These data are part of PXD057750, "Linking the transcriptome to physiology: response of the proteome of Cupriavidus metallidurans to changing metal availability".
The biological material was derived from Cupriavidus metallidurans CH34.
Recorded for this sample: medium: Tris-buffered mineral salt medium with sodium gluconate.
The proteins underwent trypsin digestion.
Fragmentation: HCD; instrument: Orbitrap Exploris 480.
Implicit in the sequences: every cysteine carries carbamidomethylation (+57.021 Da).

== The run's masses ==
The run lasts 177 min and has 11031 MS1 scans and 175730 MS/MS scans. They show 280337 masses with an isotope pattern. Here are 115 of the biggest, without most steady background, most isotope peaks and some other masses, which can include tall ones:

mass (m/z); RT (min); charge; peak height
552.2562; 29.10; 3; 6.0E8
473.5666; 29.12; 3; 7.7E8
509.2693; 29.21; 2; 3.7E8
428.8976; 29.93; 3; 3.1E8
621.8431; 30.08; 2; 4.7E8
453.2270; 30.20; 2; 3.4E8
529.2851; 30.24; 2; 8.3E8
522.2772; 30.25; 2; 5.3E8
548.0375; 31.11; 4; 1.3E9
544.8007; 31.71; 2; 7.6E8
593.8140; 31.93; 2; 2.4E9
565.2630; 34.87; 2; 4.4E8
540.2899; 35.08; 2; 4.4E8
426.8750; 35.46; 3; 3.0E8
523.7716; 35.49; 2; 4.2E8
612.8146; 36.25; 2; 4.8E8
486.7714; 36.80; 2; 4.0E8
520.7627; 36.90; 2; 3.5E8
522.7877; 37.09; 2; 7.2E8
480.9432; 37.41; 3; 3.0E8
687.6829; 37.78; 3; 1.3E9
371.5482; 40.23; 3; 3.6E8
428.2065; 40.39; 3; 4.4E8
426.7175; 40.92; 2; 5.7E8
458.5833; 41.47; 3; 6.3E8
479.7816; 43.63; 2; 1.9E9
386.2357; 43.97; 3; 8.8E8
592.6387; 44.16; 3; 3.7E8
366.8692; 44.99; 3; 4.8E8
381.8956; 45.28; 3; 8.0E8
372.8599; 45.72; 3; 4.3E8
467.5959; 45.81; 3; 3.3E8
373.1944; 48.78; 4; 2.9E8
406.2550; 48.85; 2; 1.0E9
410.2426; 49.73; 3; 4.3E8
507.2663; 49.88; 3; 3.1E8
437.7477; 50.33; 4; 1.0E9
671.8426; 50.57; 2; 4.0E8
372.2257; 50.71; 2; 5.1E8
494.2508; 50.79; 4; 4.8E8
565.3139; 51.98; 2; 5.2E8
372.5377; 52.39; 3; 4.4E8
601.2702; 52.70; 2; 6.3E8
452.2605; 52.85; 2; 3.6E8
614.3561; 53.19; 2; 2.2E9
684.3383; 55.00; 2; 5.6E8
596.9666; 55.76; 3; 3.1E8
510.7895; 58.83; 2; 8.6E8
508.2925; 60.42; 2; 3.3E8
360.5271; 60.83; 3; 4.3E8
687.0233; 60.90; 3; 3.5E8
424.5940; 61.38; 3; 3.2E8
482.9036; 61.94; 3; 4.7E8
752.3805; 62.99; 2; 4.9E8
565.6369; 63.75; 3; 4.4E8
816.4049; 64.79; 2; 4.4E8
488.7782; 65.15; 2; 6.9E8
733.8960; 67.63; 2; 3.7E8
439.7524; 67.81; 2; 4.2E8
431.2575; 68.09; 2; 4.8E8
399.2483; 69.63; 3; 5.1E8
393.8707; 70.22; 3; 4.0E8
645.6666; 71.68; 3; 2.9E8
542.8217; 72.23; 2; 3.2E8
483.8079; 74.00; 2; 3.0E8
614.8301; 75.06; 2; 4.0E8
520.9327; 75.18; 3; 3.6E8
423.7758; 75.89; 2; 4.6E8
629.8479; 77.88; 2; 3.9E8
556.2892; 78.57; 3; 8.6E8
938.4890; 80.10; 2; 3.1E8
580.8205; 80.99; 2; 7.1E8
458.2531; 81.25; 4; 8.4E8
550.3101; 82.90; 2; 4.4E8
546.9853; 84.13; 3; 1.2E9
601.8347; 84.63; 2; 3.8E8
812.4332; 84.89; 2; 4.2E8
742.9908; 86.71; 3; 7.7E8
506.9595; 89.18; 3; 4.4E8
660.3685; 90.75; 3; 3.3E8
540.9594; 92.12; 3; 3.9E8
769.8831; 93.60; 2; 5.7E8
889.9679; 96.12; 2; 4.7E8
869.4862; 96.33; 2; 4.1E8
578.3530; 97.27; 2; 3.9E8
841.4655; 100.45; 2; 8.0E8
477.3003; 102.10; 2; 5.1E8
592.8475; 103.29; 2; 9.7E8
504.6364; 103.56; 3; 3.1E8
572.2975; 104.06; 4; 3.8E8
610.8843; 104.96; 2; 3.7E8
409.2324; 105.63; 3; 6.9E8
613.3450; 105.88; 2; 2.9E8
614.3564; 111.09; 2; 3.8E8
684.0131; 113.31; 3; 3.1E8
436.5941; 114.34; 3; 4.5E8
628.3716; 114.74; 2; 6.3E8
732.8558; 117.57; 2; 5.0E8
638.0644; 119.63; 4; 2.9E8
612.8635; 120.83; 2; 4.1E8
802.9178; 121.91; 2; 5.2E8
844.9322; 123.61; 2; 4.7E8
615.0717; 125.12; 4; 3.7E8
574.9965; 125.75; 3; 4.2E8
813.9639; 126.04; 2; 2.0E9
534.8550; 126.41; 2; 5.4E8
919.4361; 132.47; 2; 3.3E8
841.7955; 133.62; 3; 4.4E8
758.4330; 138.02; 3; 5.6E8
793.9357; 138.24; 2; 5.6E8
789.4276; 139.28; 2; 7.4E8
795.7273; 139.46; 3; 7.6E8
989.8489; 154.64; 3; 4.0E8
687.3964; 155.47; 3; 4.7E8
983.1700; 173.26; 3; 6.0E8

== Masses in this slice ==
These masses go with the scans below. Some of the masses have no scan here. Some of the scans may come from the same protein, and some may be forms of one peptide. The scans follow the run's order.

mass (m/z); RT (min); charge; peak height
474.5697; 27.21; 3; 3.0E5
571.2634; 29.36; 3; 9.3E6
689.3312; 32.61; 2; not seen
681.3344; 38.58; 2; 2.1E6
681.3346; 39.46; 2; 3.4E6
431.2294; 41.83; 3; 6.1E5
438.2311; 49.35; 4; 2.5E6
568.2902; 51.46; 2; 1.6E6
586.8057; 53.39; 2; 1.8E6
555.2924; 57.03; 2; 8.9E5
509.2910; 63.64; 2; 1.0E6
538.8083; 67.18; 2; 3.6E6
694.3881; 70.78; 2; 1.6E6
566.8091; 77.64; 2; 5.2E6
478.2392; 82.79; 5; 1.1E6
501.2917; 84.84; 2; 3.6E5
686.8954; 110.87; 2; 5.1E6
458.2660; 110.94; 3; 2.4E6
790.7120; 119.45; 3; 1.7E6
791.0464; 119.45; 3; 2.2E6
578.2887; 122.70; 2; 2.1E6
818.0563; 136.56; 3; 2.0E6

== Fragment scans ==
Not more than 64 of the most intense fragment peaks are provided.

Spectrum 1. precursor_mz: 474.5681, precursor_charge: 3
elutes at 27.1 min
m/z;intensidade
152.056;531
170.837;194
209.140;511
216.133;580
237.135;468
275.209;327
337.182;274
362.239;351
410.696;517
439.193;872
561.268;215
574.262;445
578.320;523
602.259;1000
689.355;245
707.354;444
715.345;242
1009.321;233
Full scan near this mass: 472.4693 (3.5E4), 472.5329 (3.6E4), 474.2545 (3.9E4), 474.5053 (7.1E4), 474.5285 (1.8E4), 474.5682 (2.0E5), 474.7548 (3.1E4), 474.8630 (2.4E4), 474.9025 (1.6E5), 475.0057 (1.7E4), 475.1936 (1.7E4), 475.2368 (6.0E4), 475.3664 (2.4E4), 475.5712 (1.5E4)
Interpretation: HVSDYLESESKK
Posterior probability: 99%
Source protein: Transcriptional regulator, GntR-family (HTH) (Rmet_5531, Q1LBT6)
Assigned peaks:
209.140  a2
216.133  SK internal
237.135  b2
275.209  y2
362.239  y3
439.193  b4
574.262  a5
578.320  y5
602.259  b5
689.355  y6-H2O
707.354  y6
715.345  b6

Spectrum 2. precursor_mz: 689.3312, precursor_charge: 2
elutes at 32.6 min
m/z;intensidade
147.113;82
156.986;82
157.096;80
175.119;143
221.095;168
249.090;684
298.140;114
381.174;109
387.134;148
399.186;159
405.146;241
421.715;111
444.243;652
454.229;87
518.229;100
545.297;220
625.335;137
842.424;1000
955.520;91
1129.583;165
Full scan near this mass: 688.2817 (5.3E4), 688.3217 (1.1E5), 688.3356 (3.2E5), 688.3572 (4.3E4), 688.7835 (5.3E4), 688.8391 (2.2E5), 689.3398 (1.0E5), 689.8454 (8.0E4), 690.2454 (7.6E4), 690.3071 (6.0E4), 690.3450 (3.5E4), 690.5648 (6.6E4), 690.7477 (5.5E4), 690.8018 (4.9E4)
Interpretation: M[Oxidation]TSSIPAETPAEK
Posterior probability: 99%
Source protein: Short-chain dehydrogenase (Rmet_3902, Q1LGF6)
Assigned peaks:
147.113  y1
221.095  a2
249.090  b2
298.140  PAE internal
399.186  PAET internal
405.146  b4-H2O
421.715  y8++
444.243  y4
518.229  b5-H2O
545.297  y5
842.424  y8
955.520  y9
1129.583  y11

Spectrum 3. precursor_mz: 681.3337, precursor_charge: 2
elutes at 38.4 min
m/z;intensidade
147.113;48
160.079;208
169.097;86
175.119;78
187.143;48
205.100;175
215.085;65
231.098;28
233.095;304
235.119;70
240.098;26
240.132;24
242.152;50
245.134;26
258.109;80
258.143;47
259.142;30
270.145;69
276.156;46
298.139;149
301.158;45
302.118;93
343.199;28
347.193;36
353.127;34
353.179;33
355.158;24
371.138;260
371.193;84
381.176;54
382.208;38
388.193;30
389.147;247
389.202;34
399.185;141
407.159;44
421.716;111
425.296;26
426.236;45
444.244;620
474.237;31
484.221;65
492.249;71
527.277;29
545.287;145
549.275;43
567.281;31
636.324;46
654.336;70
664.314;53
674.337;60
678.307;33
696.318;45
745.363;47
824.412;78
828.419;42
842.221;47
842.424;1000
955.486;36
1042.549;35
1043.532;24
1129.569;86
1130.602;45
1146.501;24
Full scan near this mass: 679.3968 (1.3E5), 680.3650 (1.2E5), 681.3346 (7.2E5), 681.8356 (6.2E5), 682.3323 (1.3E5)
Against scan 2, the neutral mass is about 15.99 Da lighter. Recurring here: that scan's y1, y4, y5, y8, y8++ and y11. Moved by the same mass: that scan's b2 to 233.095.
Interpretation: MTSSIPAETPAEK
Posterior probability: 99%
Source protein: Short-chain dehydrogenase (Rmet_3902, Q1LGF6)
Assigned peaks:
147.113  y1
169.097  PA internal
205.100  a2
215.085  b2-H2O
231.098  ET internal
233.095  b2
258.143  y2-H2O
270.145  TPA internal
276.156  y2
298.139  PAE internal
302.118  b3-H2O
347.193  y3
389.147  b4-H2O
389.202  TSSI internal
399.185  PAET internal
407.159  b4
421.716  y8++
426.236  y4-H2O
444.244  y4
527.277  y5-H2O
545.287  y5
567.281  PAETPA internal
674.337  y6
745.363  y7
824.412  y8-H2O
842.424  y8
1042.549  y10
1129.569  y11

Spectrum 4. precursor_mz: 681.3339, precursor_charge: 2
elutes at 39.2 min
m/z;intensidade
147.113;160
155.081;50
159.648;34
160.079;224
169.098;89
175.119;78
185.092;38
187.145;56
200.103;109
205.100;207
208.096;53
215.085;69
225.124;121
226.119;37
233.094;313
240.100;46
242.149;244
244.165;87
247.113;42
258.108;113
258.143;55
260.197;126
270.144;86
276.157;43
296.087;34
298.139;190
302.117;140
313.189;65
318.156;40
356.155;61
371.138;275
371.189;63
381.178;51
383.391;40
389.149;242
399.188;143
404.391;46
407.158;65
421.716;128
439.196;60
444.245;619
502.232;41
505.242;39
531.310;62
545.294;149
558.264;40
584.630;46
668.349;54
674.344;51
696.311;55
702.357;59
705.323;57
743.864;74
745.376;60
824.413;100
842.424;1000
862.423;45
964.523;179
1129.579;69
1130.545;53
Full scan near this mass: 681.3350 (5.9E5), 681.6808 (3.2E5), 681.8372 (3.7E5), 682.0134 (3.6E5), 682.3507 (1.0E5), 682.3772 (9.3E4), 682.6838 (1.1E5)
Same precursor as scan 3. Shared peaks include that scan's y2, y4, y5, y6, y7, y8, y8++ and y11.
Interpretation: MTSSIPAETPAEK
Posterior probability: 99%
Source protein: Short-chain dehydrogenase (Rmet_3902, Q1LGF6)
Assigned peaks:
147.113  y1
169.098  PA internal
205.100  a2
215.085  b2-H2O
233.094  b2
258.143  y2-H2O
270.144  TPA internal
276.157  y2
298.139  PAE internal
302.117  b3-H2O
389.149  b4-H2O
399.188  PAET internal
407.158  b4
421.716  y8++
444.245  y4
502.232  b5-H2O
545.294  y5
674.344  y6
745.376  y7
824.413  y8-H2O
842.424  y8
1129.579  y11

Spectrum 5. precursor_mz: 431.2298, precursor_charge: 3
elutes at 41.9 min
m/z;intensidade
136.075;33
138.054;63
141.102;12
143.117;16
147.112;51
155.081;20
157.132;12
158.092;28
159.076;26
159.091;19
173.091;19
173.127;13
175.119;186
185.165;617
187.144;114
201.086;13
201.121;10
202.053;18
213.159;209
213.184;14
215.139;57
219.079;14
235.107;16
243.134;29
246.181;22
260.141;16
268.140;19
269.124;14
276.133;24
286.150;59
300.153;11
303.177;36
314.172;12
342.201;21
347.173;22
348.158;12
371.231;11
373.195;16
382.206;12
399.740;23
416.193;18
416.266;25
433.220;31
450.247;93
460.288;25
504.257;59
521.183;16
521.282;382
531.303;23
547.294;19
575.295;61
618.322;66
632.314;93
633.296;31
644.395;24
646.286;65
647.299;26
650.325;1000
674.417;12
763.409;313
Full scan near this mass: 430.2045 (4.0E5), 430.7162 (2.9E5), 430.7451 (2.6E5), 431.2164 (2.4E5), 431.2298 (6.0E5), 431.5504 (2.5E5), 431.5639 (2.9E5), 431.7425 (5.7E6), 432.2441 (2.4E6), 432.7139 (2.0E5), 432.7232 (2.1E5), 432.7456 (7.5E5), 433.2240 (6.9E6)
Interpretation: RAFEAVSDQIR
Posterior probability: 50%
Source protein: Transcriptional regulator, GntR-family (HTH) (Rmet_5531, Q1LBT6), if the peptide is right
Assigned peaks:
158.092  y1-NH3
175.119  y1
416.266  y3
504.257  b4
575.295  b5
618.322  y5

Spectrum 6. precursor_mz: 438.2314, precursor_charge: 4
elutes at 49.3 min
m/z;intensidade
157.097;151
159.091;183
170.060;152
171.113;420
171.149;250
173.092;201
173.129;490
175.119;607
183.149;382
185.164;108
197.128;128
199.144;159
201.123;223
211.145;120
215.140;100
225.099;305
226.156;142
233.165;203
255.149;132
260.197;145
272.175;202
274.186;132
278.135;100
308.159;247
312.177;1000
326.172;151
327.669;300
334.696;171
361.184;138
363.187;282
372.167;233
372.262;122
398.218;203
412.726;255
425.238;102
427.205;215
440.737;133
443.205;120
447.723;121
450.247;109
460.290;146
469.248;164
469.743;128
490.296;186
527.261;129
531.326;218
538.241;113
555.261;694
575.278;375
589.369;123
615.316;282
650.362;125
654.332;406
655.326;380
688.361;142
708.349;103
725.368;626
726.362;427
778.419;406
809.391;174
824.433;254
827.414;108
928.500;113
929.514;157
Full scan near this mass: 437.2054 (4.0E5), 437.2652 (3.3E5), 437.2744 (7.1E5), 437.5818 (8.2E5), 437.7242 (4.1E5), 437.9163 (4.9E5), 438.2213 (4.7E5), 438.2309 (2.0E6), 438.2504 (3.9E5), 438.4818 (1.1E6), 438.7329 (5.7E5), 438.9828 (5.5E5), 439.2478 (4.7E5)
Interpretation: LFHEAGATVVAVQDHR
Posterior probability: 99%
Source protein: Glutamate dehydrogenase (gdhA, Q1LRE2)
Assigned peaks:
171.113  VA internal
171.149  VV-CO internal
173.092  AT internal
173.129  TV-CO internal
175.119  y1
199.144  VV internal
201.123  TV internal
233.165  a2
278.135  y4++
312.177  y2
327.669  y5++
363.187  y6++
398.218  b3
412.726  y7++
427.205  y3
527.261  b4
538.241  y4-NH3
555.261  y4
654.332  y5
655.326  b6
708.349  b7-H2O
725.368  y6
726.362  b7
809.391  b8-H2O
824.433  y7

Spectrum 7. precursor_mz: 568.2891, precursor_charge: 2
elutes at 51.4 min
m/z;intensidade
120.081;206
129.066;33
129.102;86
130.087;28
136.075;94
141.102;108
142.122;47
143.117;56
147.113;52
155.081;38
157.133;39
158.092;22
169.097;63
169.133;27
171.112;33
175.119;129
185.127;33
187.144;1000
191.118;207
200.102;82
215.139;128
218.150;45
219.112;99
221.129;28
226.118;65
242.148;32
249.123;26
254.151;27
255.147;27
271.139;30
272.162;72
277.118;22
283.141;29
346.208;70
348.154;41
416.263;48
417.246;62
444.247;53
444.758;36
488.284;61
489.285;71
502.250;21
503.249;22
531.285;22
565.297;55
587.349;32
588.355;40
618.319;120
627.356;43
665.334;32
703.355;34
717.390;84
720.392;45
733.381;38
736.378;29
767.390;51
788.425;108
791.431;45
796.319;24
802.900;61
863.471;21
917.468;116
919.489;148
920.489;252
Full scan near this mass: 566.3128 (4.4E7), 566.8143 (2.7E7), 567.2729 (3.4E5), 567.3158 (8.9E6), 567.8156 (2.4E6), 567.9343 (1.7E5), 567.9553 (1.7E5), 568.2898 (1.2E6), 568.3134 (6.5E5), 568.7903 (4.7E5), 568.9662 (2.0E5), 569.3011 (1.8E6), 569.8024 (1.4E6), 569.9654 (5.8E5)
Interpretation: AFEAVSDQIR
Posterior probability: 99%
Source protein: Transcriptional regulator, GntR-family (HTH) (Rmet_5531, Q1LBT6)
Assigned peaks:
120.081  F immonium
158.092  y1-NH3
175.119  y1
191.118  a2
219.112  b2
348.154  b3
416.263  y3
531.285  y4
618.319  y5
717.390  y6
788.425  y7
917.468  y8

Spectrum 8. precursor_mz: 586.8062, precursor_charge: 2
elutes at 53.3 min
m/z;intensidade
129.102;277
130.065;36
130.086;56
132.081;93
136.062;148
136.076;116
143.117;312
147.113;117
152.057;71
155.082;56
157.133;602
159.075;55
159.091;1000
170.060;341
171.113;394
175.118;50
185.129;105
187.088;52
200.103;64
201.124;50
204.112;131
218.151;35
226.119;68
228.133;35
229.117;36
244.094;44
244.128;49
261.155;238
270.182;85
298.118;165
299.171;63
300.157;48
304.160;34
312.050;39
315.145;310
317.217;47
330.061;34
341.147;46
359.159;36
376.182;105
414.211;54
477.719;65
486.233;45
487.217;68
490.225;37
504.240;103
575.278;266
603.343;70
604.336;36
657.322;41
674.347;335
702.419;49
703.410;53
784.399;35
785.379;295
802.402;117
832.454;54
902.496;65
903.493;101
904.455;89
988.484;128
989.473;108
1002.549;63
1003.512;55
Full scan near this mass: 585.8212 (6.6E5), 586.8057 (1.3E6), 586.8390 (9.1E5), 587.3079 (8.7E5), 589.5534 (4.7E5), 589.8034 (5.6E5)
Interpretation: AIWQVAQDNK
Posterior probability: 99%
Source protein: Glutamate dehydrogenase (gdhA, Q1LRE2)
Assigned peaks:
129.102  y1-H2O
130.086  y1-NH3
143.117  VA-CO internal
147.113  y1
157.133  a2
159.091  W immonium
171.113  VA internal
185.129  b2
200.103  AQ internal
228.133  QV internal
244.094  QD internal
244.128  y2-NH3
261.155  y2
299.171  QVA internal
315.145  WQ internal
359.159  y3-NH3
376.182  y3
414.211  WQV internal
486.233  y4-H2O
487.217  y4-NH3
504.240  y4
575.278  y5
657.322  y6-NH3
674.347  y6
784.399  y7-H2O
785.379  y7-NH3
802.402  y7
988.484  y8

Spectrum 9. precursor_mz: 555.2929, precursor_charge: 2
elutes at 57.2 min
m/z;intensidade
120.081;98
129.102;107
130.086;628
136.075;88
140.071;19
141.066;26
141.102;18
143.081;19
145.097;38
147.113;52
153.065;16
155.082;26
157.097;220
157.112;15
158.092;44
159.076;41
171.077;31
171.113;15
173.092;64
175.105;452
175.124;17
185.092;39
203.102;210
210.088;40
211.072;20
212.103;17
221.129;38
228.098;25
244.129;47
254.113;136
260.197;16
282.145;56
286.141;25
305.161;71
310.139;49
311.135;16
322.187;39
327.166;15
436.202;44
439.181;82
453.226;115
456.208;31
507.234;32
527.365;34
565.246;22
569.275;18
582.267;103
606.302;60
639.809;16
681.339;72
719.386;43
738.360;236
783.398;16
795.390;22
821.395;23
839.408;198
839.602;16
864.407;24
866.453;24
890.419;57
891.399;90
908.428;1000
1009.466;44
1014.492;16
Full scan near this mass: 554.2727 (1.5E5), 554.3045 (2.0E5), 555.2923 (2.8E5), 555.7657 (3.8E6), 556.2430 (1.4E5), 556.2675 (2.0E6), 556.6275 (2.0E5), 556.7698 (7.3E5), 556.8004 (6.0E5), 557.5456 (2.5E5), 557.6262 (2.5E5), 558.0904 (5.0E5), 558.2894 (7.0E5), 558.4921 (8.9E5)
Interpretation: TAAFIVACTR
Posterior probability: 90%
Source protein: Glutamate dehydrogenase (gdhA, Q1LRE2)
Assigned peaks:
120.081  F immonium
145.097  a2
155.082  b2-H2O
158.092  y1-NH3
173.092  b2
244.129  b3
436.202  y3
507.234  y4
606.302  y5
719.386  y6
866.453  y7

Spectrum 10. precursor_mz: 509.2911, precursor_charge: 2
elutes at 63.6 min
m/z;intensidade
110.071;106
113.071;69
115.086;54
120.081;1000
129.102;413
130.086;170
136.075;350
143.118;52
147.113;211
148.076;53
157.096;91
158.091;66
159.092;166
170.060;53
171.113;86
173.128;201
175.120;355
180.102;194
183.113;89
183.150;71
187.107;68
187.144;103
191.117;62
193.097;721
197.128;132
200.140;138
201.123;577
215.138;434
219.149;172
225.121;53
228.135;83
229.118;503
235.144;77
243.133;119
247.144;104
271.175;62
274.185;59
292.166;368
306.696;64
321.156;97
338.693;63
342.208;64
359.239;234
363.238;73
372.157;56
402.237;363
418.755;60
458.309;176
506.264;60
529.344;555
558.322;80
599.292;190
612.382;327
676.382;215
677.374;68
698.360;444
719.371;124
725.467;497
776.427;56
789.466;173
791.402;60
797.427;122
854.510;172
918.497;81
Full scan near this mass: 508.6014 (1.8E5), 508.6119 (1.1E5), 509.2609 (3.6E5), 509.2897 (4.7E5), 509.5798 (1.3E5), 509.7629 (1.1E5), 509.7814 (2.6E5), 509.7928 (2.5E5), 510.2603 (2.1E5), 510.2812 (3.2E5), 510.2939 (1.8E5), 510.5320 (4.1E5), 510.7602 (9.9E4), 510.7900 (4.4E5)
Interpretation: VELM[Oxidation]AVAIR
Posterior probability: 99%
Source protein: Transcriptional regulator, GntR-family (HTH) (Rmet_5531, Q1LBT6)
Assigned peaks:
158.091  y1-NH3
175.120  y1
201.123  a2
229.118  b2
271.175  y2-NH3
306.696  y6-CH4SO++
338.693  y6++
342.208  b3
359.239  y3
458.309  y4
529.344  y5
612.382  y6-CH4SO
676.382  y6
725.467  y7-CH4SO
789.466  y7
854.510  y8-CH4SO
918.497  y8

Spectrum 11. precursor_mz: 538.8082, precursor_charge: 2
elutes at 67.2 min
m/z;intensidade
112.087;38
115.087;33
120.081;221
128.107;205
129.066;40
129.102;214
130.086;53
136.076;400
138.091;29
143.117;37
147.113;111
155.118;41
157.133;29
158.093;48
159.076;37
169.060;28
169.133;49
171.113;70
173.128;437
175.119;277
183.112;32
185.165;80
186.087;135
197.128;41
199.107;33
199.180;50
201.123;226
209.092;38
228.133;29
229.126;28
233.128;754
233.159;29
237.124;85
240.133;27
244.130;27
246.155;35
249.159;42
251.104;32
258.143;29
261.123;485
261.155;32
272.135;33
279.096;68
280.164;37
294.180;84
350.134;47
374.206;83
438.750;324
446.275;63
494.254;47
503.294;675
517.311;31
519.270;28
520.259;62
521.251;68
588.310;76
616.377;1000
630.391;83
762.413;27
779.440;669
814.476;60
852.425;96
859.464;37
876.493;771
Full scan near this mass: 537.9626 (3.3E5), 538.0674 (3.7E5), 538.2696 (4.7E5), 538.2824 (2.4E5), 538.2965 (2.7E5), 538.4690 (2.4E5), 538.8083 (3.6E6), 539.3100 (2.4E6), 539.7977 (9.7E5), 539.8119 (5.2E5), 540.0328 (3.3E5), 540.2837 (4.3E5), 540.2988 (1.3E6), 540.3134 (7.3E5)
Interpretation: VTPYLGSLAR
Posterior probability: 99%
Source protein: Glutamate dehydrogenase (gdhA, Q1LRE2)
Assigned peaks:
112.087  R-NH3 immonium
136.076  Y immonium
143.117  LG-CO internal
158.093  y1-NH3
171.113  LG internal
173.128  a2
175.119  y1
183.112  b2-H2O
199.107  TP internal
201.123  b2
229.126  y2-NH3
233.128  PY-CO internal
240.133  LGS-H2O internal
246.155  y2
258.143  LGS internal
261.123  PY internal
280.164  b3-H2O
374.206  PYL internal
438.750  y8++
446.275  y4
503.294  y5
616.377  y6
762.413  y7-NH3
779.440  y7
859.464  y8-NH3
876.493  y8

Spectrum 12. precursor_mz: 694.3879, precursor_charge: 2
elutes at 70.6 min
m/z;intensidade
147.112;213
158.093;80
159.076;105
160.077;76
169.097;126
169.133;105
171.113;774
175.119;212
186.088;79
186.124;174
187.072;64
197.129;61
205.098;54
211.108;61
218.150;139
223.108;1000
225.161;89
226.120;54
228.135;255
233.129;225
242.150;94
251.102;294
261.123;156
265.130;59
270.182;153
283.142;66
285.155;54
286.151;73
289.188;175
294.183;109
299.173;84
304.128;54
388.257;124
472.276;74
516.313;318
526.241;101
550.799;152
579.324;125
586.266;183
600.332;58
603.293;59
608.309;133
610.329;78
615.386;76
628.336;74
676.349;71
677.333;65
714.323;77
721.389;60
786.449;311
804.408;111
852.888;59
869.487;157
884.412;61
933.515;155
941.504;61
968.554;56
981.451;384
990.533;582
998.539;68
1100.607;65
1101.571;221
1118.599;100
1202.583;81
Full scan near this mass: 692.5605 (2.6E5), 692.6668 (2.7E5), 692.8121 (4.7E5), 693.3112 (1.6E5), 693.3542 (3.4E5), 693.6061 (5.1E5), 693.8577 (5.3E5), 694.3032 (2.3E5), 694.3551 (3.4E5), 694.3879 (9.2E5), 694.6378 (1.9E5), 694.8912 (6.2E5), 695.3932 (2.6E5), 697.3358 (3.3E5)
Interpretation: VAVQGFGNVGAVAAK
Posterior probability: 99%
Source protein: Glutamate dehydrogenase (gdhA, Q1LRE2)
Assigned peaks:
147.112  y1
171.113  b2
218.150  y2
228.135  VGA internal
242.150  AVA internal
270.182  b3
285.155  VQG internal
289.188  y3
299.173  AVQ internal
388.257  y4
516.313  y6
615.386  y7
786.449  y9
933.515  y10
990.533  y11
1101.571  y12-NH3
1118.599  y12

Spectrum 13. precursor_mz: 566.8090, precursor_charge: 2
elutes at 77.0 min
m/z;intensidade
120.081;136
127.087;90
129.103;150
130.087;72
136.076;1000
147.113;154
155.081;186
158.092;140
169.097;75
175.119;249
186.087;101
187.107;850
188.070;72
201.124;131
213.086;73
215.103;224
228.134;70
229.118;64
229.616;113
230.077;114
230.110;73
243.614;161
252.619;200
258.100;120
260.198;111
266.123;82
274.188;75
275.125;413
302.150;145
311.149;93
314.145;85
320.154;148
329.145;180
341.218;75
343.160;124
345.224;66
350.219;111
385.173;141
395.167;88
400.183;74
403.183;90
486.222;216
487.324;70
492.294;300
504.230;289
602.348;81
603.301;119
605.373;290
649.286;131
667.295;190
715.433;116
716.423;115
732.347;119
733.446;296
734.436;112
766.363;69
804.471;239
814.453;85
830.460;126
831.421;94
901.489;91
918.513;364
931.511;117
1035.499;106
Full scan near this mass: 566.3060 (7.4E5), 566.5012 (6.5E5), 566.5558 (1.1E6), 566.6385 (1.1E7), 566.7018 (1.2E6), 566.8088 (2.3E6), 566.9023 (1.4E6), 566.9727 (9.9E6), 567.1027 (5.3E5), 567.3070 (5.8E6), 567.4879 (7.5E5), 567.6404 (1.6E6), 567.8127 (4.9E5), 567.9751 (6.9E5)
Interpretation: DVNAQIFAVR
Posterior probability: 99%
Source protein: Short-chain dehydrogenase (Rmet_3902, Q1LGF6)
Assigned peaks:
120.081  F immonium
158.092  y1-NH3
175.119  y1
187.107  a2
215.103  b2
274.188  y2
314.145  NAQ internal
329.145  b3
345.224  y3
400.183  b4
492.294  y4
605.373  y5
733.446  y6
804.471  y7
901.489  y8-NH3
918.513  y8
Apparently also in the isolation window: HHQTYVTNLNNLIK/3 at m/z 565.64, with y1 147.113, y2 260.198, b2 275.125, b3 403.183, y4 487.324, b4 504.230, b5 667.295, b6 766.363

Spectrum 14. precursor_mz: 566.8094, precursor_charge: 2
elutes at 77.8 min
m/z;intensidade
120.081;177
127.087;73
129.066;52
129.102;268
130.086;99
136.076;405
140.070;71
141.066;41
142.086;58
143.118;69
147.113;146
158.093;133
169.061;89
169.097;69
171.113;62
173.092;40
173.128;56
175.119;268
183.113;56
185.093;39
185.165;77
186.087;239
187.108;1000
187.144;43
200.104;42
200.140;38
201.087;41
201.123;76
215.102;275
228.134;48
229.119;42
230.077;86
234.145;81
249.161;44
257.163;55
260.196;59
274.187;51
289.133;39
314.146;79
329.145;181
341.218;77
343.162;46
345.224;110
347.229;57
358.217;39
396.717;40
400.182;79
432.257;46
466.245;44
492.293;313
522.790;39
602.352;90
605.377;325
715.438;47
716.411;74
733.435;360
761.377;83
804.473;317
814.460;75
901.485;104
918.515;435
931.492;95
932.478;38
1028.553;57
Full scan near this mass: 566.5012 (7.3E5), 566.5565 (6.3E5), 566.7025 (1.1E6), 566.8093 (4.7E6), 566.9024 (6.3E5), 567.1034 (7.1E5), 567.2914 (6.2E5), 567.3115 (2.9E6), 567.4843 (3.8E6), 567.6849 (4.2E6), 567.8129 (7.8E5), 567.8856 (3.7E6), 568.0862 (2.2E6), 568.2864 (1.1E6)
Same precursor as scan 13. The peaks in common include scan 13's y1, y2, y3, y4, y5, y6, y7 and y8.
Interpretation: DVNAQIFAVR
Posterior probability: 99%
Source protein: Short-chain dehydrogenase (Rmet_3902, Q1LGF6)
Assigned peaks:
120.081  F immonium
143.118  AV-CO internal
158.093  y1-NH3
171.113  AV internal
175.119  y1
186.087  NA internal
187.108  a2
200.104  AQ internal
215.102  b2
257.163  y2-NH3
274.187  y2
314.146  NAQ internal
329.145  b3
345.224  y3
400.182  b4
492.293  y4
605.377  y5
716.411  y6-NH3
733.435  y6
804.473  y7
901.485  y8-NH3
918.515  y8

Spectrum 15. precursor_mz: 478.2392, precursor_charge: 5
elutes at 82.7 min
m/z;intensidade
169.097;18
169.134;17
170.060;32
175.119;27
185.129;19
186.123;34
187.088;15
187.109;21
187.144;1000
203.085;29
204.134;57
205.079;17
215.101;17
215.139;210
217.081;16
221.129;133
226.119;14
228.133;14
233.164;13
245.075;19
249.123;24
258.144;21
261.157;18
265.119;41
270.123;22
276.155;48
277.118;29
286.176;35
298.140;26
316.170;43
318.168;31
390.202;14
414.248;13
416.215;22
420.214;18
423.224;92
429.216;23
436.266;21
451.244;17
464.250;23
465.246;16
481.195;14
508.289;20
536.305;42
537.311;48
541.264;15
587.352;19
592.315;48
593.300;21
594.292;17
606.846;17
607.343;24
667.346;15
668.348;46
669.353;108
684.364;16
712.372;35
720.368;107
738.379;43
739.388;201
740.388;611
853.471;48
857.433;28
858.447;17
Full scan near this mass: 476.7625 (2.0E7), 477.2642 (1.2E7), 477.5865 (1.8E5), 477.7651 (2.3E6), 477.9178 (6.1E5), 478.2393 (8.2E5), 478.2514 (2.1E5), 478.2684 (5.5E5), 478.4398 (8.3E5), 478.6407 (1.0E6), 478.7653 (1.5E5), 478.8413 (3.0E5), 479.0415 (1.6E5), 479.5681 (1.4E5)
Interpretation: no confident match

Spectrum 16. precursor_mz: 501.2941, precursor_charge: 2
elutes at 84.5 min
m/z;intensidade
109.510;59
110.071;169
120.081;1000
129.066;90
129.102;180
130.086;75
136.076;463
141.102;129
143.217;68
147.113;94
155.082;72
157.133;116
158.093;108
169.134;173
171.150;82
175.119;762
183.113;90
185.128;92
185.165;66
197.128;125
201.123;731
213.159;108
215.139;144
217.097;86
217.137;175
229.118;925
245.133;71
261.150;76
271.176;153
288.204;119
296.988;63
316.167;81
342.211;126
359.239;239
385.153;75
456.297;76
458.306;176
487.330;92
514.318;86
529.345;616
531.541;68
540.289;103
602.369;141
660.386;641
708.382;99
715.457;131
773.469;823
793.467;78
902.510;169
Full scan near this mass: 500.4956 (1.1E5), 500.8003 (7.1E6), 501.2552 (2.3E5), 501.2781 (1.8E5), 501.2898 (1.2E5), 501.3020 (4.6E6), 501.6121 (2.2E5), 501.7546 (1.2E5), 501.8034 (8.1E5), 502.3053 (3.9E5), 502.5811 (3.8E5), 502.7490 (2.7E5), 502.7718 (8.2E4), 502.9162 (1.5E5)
Relative to scan 10, this peptide measures about 15.99 Da lighter. The peaks in common include that scan's b2, y1, y3, y4 and y5. Shifted by that mass: that scan's y6 to 660.386, y7 to 773.469, y8 to 902.510.
Interpretation: VELMAVAIR
Posterior probability: 99%
Source protein: Transcriptional regulator, GntR-family (HTH) (Rmet_5531, Q1LBT6)
Assigned peaks:
157.133  AI-CO internal
158.093  y1-NH3
175.119  y1
185.128  AI internal
201.123  a2
217.137  LM-CO internal
229.118  b2
245.133  LM internal
271.176  y2-NH3
288.204  y2
316.167  LMA internal
342.211  y3-NH3
359.239  y3
458.306  y4
529.345  y5
660.386  y6
773.469  y7
902.510  y8

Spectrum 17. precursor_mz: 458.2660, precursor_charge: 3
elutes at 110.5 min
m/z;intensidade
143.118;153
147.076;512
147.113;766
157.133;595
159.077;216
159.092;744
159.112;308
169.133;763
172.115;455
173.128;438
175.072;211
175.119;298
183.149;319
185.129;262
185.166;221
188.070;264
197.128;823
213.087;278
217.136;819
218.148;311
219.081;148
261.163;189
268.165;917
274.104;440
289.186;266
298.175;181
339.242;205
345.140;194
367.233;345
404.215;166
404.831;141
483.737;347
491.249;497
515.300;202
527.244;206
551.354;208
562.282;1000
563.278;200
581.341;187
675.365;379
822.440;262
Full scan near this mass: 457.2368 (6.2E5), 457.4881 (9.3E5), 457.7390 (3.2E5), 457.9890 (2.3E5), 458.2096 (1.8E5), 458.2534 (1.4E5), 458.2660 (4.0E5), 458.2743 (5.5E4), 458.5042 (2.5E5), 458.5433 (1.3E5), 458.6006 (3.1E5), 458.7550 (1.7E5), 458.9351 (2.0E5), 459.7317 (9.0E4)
Interpretation: IAPVAVFLASDAAK
Posterior probability: 99%
Source protein: Short-chain dehydrogenase (Rmet_3902, Q1LGF6)
Assigned peaks:
147.113  y1
157.133  a2
185.129  b2
218.148  y2
268.165  APV internal
274.104  ASD internal
289.186  y3
345.140  ASDA internal
367.233  PVAV internal
404.215  y4
491.249  y5
551.354  b6
562.282  y6
675.365  y7
822.440  y8

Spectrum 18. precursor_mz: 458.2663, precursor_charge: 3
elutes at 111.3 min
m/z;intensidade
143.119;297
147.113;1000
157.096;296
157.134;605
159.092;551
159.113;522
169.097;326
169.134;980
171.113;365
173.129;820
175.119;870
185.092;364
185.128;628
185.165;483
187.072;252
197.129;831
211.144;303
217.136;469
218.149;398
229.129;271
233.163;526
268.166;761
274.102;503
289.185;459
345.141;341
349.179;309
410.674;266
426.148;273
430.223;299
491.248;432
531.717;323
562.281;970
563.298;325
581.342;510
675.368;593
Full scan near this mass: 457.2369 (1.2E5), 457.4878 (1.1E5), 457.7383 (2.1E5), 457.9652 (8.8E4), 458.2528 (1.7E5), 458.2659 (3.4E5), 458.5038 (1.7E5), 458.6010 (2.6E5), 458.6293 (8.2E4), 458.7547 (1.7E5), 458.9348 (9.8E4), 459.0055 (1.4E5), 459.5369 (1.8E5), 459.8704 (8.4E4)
The same precursor as scan 17. Shared peaks include scan 17's b2, y1, y2, y3, y5, y6 and y7.
Interpretation: IAPVAVFLASDAAK
Posterior probability: 99%
Source protein: Short-chain dehydrogenase (Rmet_3902, Q1LGF6)
Assigned peaks:
147.113  y1
157.134  a2
185.128  b2
218.149  y2
268.166  APV internal
274.102  ASD internal
289.185  y3
345.141  ASDA internal
491.248  y5
562.281  y6
675.368  y7

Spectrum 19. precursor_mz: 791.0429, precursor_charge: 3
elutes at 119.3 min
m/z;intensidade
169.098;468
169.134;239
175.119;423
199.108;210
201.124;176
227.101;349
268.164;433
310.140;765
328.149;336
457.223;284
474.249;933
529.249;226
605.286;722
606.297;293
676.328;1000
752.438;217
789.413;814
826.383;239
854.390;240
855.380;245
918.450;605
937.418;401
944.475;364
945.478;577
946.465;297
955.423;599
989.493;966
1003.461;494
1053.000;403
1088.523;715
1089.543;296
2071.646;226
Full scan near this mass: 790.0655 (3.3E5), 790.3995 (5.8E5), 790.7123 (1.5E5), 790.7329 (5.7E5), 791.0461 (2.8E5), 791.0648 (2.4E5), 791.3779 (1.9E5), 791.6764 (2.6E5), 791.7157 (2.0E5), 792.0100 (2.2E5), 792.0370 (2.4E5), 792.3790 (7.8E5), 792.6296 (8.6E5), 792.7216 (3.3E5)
Interpretation: SVHTGEGWTPETVAEIAMPAMR picked at isotope +1
Posterior probability: 90%
Source protein: Short-chain dehydrogenase (Rmet_3902, Q1LGF6)
Assigned peaks:
169.098  b2-H2O
175.119  y1
199.108  TP internal
201.124  TV internal
227.101  PE internal
310.140  TPE-H2O internal
328.149  TPE internal
457.223  y4-NH3
474.249  y4
605.286  y5
676.328  y6
789.413  y7
918.450  y8
937.418  b9-H2O
955.423  b9
989.493  y9

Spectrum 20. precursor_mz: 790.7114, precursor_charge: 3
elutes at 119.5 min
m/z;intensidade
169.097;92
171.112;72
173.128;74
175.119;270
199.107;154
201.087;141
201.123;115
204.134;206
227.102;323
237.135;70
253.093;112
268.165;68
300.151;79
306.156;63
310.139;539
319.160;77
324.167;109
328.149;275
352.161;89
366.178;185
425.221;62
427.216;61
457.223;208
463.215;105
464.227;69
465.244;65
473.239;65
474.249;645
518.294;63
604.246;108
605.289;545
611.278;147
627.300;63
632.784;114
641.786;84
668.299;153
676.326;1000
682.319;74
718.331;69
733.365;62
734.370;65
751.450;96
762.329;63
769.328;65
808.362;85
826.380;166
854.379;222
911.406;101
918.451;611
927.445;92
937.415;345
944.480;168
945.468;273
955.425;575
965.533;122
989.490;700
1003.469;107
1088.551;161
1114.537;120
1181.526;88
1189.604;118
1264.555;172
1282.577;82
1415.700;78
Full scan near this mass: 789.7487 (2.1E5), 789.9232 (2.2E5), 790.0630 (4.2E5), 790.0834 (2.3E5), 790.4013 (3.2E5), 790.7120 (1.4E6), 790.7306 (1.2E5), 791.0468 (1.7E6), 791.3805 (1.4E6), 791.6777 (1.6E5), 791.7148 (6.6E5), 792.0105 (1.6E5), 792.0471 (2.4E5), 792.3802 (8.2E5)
Interpretation: SVHTGEGWTPETVAEIAMPAMR
Posterior probability: 99%
Source protein: Short-chain dehydrogenase (Rmet_3902, Q1LGF6)
Assigned peaks:
169.097  b2-H2O
171.112  VA internal
173.128  TV-CO internal
175.119  y1
199.107  TP internal
201.087  AE internal
201.123  TV internal
227.102  PE internal
237.135  VH internal
306.156  y2
310.139  TPE-H2O internal
324.167  b3
328.149  TPE internal
427.216  PETV internal
457.223  y4-NH3
464.227  b5-H2O
474.249  y4
605.289  y5
611.278  b6
627.300  PETVAE internal
632.784  b12-H2O++
641.786  b12++
668.299  b7
676.326  y6
682.319  b13-H2O++
826.380  a8
854.379  b8
918.451  y8
937.415  b9-H2O
955.425  b9
989.490  y9
1088.551  y10
1181.526  b11
1189.604  y11
1264.555  b12-H2O
1282.577  b12
1415.700  y13

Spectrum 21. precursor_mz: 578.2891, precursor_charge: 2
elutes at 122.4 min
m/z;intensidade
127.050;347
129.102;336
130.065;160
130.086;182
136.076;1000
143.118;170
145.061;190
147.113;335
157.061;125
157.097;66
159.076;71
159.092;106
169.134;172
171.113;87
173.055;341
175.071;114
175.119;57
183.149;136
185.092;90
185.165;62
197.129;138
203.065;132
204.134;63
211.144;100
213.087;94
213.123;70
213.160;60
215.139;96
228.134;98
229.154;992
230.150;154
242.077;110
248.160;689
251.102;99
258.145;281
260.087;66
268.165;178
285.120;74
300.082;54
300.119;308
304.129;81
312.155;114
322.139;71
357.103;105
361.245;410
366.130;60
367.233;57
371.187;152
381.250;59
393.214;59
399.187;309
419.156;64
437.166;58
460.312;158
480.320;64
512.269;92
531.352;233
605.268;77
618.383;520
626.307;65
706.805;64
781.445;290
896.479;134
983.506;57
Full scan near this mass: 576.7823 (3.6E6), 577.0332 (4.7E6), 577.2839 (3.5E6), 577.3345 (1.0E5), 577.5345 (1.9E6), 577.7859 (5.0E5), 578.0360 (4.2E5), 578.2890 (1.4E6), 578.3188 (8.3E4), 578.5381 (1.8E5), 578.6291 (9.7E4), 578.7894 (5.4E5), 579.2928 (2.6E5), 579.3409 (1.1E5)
Interpretation: SPDVINWDPI
Posterior probability: 99%
Source protein: Short-chain dehydrogenase (Rmet_3902, Q1LGF6)
Assigned peaks:
157.097  a2
159.092  W immonium
185.092  b2
211.144  y2-H2O
229.154  y2
300.119  b3
399.187  b4
512.269  b5

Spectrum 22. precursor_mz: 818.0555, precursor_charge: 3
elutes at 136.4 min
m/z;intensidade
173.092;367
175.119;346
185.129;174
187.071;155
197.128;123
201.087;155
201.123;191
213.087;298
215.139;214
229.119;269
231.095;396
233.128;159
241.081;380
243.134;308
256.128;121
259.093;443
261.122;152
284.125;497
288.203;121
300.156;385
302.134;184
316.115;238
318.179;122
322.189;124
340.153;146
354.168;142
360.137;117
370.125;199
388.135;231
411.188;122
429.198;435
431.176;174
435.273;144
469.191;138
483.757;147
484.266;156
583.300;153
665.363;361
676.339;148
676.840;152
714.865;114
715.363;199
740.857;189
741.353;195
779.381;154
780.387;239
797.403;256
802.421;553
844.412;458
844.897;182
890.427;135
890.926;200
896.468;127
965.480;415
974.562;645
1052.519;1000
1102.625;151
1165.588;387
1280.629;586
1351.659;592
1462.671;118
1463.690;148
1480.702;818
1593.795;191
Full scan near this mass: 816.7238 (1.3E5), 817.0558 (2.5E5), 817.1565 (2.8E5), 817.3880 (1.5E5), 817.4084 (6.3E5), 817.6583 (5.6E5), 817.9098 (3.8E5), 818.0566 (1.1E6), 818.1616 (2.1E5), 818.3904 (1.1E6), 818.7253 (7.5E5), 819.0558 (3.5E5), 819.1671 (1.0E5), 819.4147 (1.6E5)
Interpretation: ATEEELDAIEADISYHTELFR
Posterior probability: 99%
Source protein: Transcriptional regulator, GntR-family (HTH) (Rmet_5531, Q1LBT6)
Assigned peaks:
173.092  b2
175.119  y1
185.129  AI internal
187.071  DA internal
201.087  EA internal
201.123  IS internal
213.087  TE-H2O internal
215.139  EL-CO internal
229.119  LD internal
231.095  TE internal
241.081  EE-H2O internal
243.134  EL internal
259.093  EE internal
284.125  b3-H2O
300.156  LDA internal
302.134  b3
316.115  EAD internal
322.189  y2
360.137  TEE internal
370.125  EEE-H2O internal
388.135  EEE internal
429.198  ELDA internal
431.176  b4
435.273  y3
583.300  y9++
665.363  y5
676.339  y11++
676.840  y11++ iso1
740.857  y12++
741.353  y12++ iso1
797.403  y13++
802.421  y6
890.427  y15++
890.926  y15++ iso1
965.480  y7
1052.519  y8
1165.588  y9
1280.629  y10
1351.659  y11
1462.671  y12-H2O
1463.690  y12-NH3
1480.702  y12
1593.795  y13

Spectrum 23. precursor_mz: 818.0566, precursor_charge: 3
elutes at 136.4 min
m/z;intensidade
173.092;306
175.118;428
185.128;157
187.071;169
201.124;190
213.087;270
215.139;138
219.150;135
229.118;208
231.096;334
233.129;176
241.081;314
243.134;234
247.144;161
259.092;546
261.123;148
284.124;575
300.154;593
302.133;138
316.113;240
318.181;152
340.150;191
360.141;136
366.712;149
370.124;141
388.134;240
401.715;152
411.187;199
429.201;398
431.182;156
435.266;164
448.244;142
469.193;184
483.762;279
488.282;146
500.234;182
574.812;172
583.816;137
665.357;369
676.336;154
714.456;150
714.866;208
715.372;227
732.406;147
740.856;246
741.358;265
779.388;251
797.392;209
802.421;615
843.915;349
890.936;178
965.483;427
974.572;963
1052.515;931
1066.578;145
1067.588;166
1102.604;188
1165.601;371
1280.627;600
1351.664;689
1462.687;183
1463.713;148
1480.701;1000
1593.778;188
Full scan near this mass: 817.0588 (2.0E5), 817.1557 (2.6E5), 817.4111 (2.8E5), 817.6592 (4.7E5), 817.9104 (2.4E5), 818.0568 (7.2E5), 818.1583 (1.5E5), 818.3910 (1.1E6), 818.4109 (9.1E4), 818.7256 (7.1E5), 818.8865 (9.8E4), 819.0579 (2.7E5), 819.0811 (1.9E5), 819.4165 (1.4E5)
Same precursor as scan 22 and at about the same time. Shared peaks include that scan's y9, y10, y11, y11++, y12, y12++, y13 and y13++.
Interpretation: ATEEELDAIEADISYHTELFR
Posterior probability: 99%
Source protein: Transcriptional regulator, GntR-family (HTH) (Rmet_5531, Q1LBT6)
Assigned peaks:
173.092  b2
175.118  y1
185.128  AI internal
187.071  DA internal
201.124  IS internal
213.087  TE-H2O internal
215.139  EL-CO internal
229.118  LD internal
231.096  TE internal
241.081  EE-H2O internal
243.134  EL internal
259.092  EE internal
284.124  b3-H2O
300.154  LDA internal
302.133  b3
316.113  EAD internal
360.141  TEE internal
370.124  EEE-H2O internal
388.134  EEE internal
401.715  y6++
429.201  ELDA internal
431.182  b4
435.266  y3
665.357  y5
676.336  y11++
740.856  y12++
741.358  y12++ iso1
797.392  y13++
802.421  y6
965.483  y7
1052.515  y8
1165.601  y9
1280.627  y10
1351.664  y11
1462.687  y12-H2O
1480.701  y12
1593.778  y13

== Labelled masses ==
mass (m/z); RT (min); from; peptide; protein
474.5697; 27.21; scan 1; HVSDYLESESKK; Transcriptional regulator, GntR-family (HTH) (Q1LBT6)
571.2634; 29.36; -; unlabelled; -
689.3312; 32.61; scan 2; M[Oxidation]TSSIPAETPAEK; Short-chain dehydrogenase (Q1LGF6)
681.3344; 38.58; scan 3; MTSSIPAETPAEK; Short-chain dehydrogenase (Q1LGF6)
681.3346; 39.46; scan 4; MTSSIPAETPAEK; Short-chain dehydrogenase (Q1LGF6)
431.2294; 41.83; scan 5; RAFEAVSDQIR (uncertain); Transcriptional regulator, GntR-family (HTH) (Q1LBT6), if the peptide is right
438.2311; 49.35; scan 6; LFHEAGATVVAVQDHR; gdhA
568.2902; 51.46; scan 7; AFEAVSDQIR; Transcriptional regulator, GntR-family (HTH) (Q1LBT6)
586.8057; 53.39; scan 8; AIWQVAQDNK; gdhA
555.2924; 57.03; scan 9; TAAFIVACTR; gdhA
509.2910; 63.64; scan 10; VELM[Oxidation]AVAIR; Transcriptional regulator, GntR-family (HTH) (Q1LBT6)
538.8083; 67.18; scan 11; VTPYLGSLAR; gdhA
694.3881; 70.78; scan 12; VAVQGFGNVGAVAAK; gdhA
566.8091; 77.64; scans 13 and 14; DVNAQIFAVR; Short-chain dehydrogenase (Q1LGF6)
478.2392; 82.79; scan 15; unlabelled; -
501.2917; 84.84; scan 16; VELMAVAIR; Transcriptional regulator, GntR-family (HTH) (Q1LBT6)
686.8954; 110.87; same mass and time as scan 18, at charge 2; IAPVAVFLASDAAK; Short-chain dehydrogenase (Q1LGF6)
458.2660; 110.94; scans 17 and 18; IAPVAVFLASDAAK; Short-chain dehydrogenase (Q1LGF6)
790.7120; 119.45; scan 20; SVHTGEGWTPETVAEIAMPAMR; Short-chain dehydrogenase (Q1LGF6)
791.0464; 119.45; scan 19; SVHTGEGWTPETVAEIAMPAMR picked at isotope +1; Short-chain dehydrogenase (Q1LGF6)
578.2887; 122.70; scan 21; SPDVINWDPI; Short-chain dehydrogenase (Q1LGF6)
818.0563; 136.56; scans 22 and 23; ATEEELDAIEADISYHTELFR; Transcriptional regulator, GntR-family (HTH) (Q1LBT6)

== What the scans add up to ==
- Scans 1, 7, 10, 16, 22 and 23: 4 peptides of Transcriptional regulator, GntR-family (HTH) (Rmet_5531, Q1LBT6). These scans cover residues 70-79, 167-175, 181-201 and 283-294 of its 303 residues. Scan 5 may belong here too.
- Scans 2, 3, 4, 13, 14, 17, 18, 19, 20 and 21: 5 peptides of Short-chain dehydrogenase (Rmet_3902, Q1LGF6). These scans cover residues 247-259, 273-296, 311-332 and 341-350 of its 350 residues.
- Scans 6, 8, 9, 11 and 12: 5 peptides of Glutamate dehydrogenase (gdhA, Q1LRE2). These scans cover residues 38-47, 234-264, 400-409 and 414-423 of its 435 residues.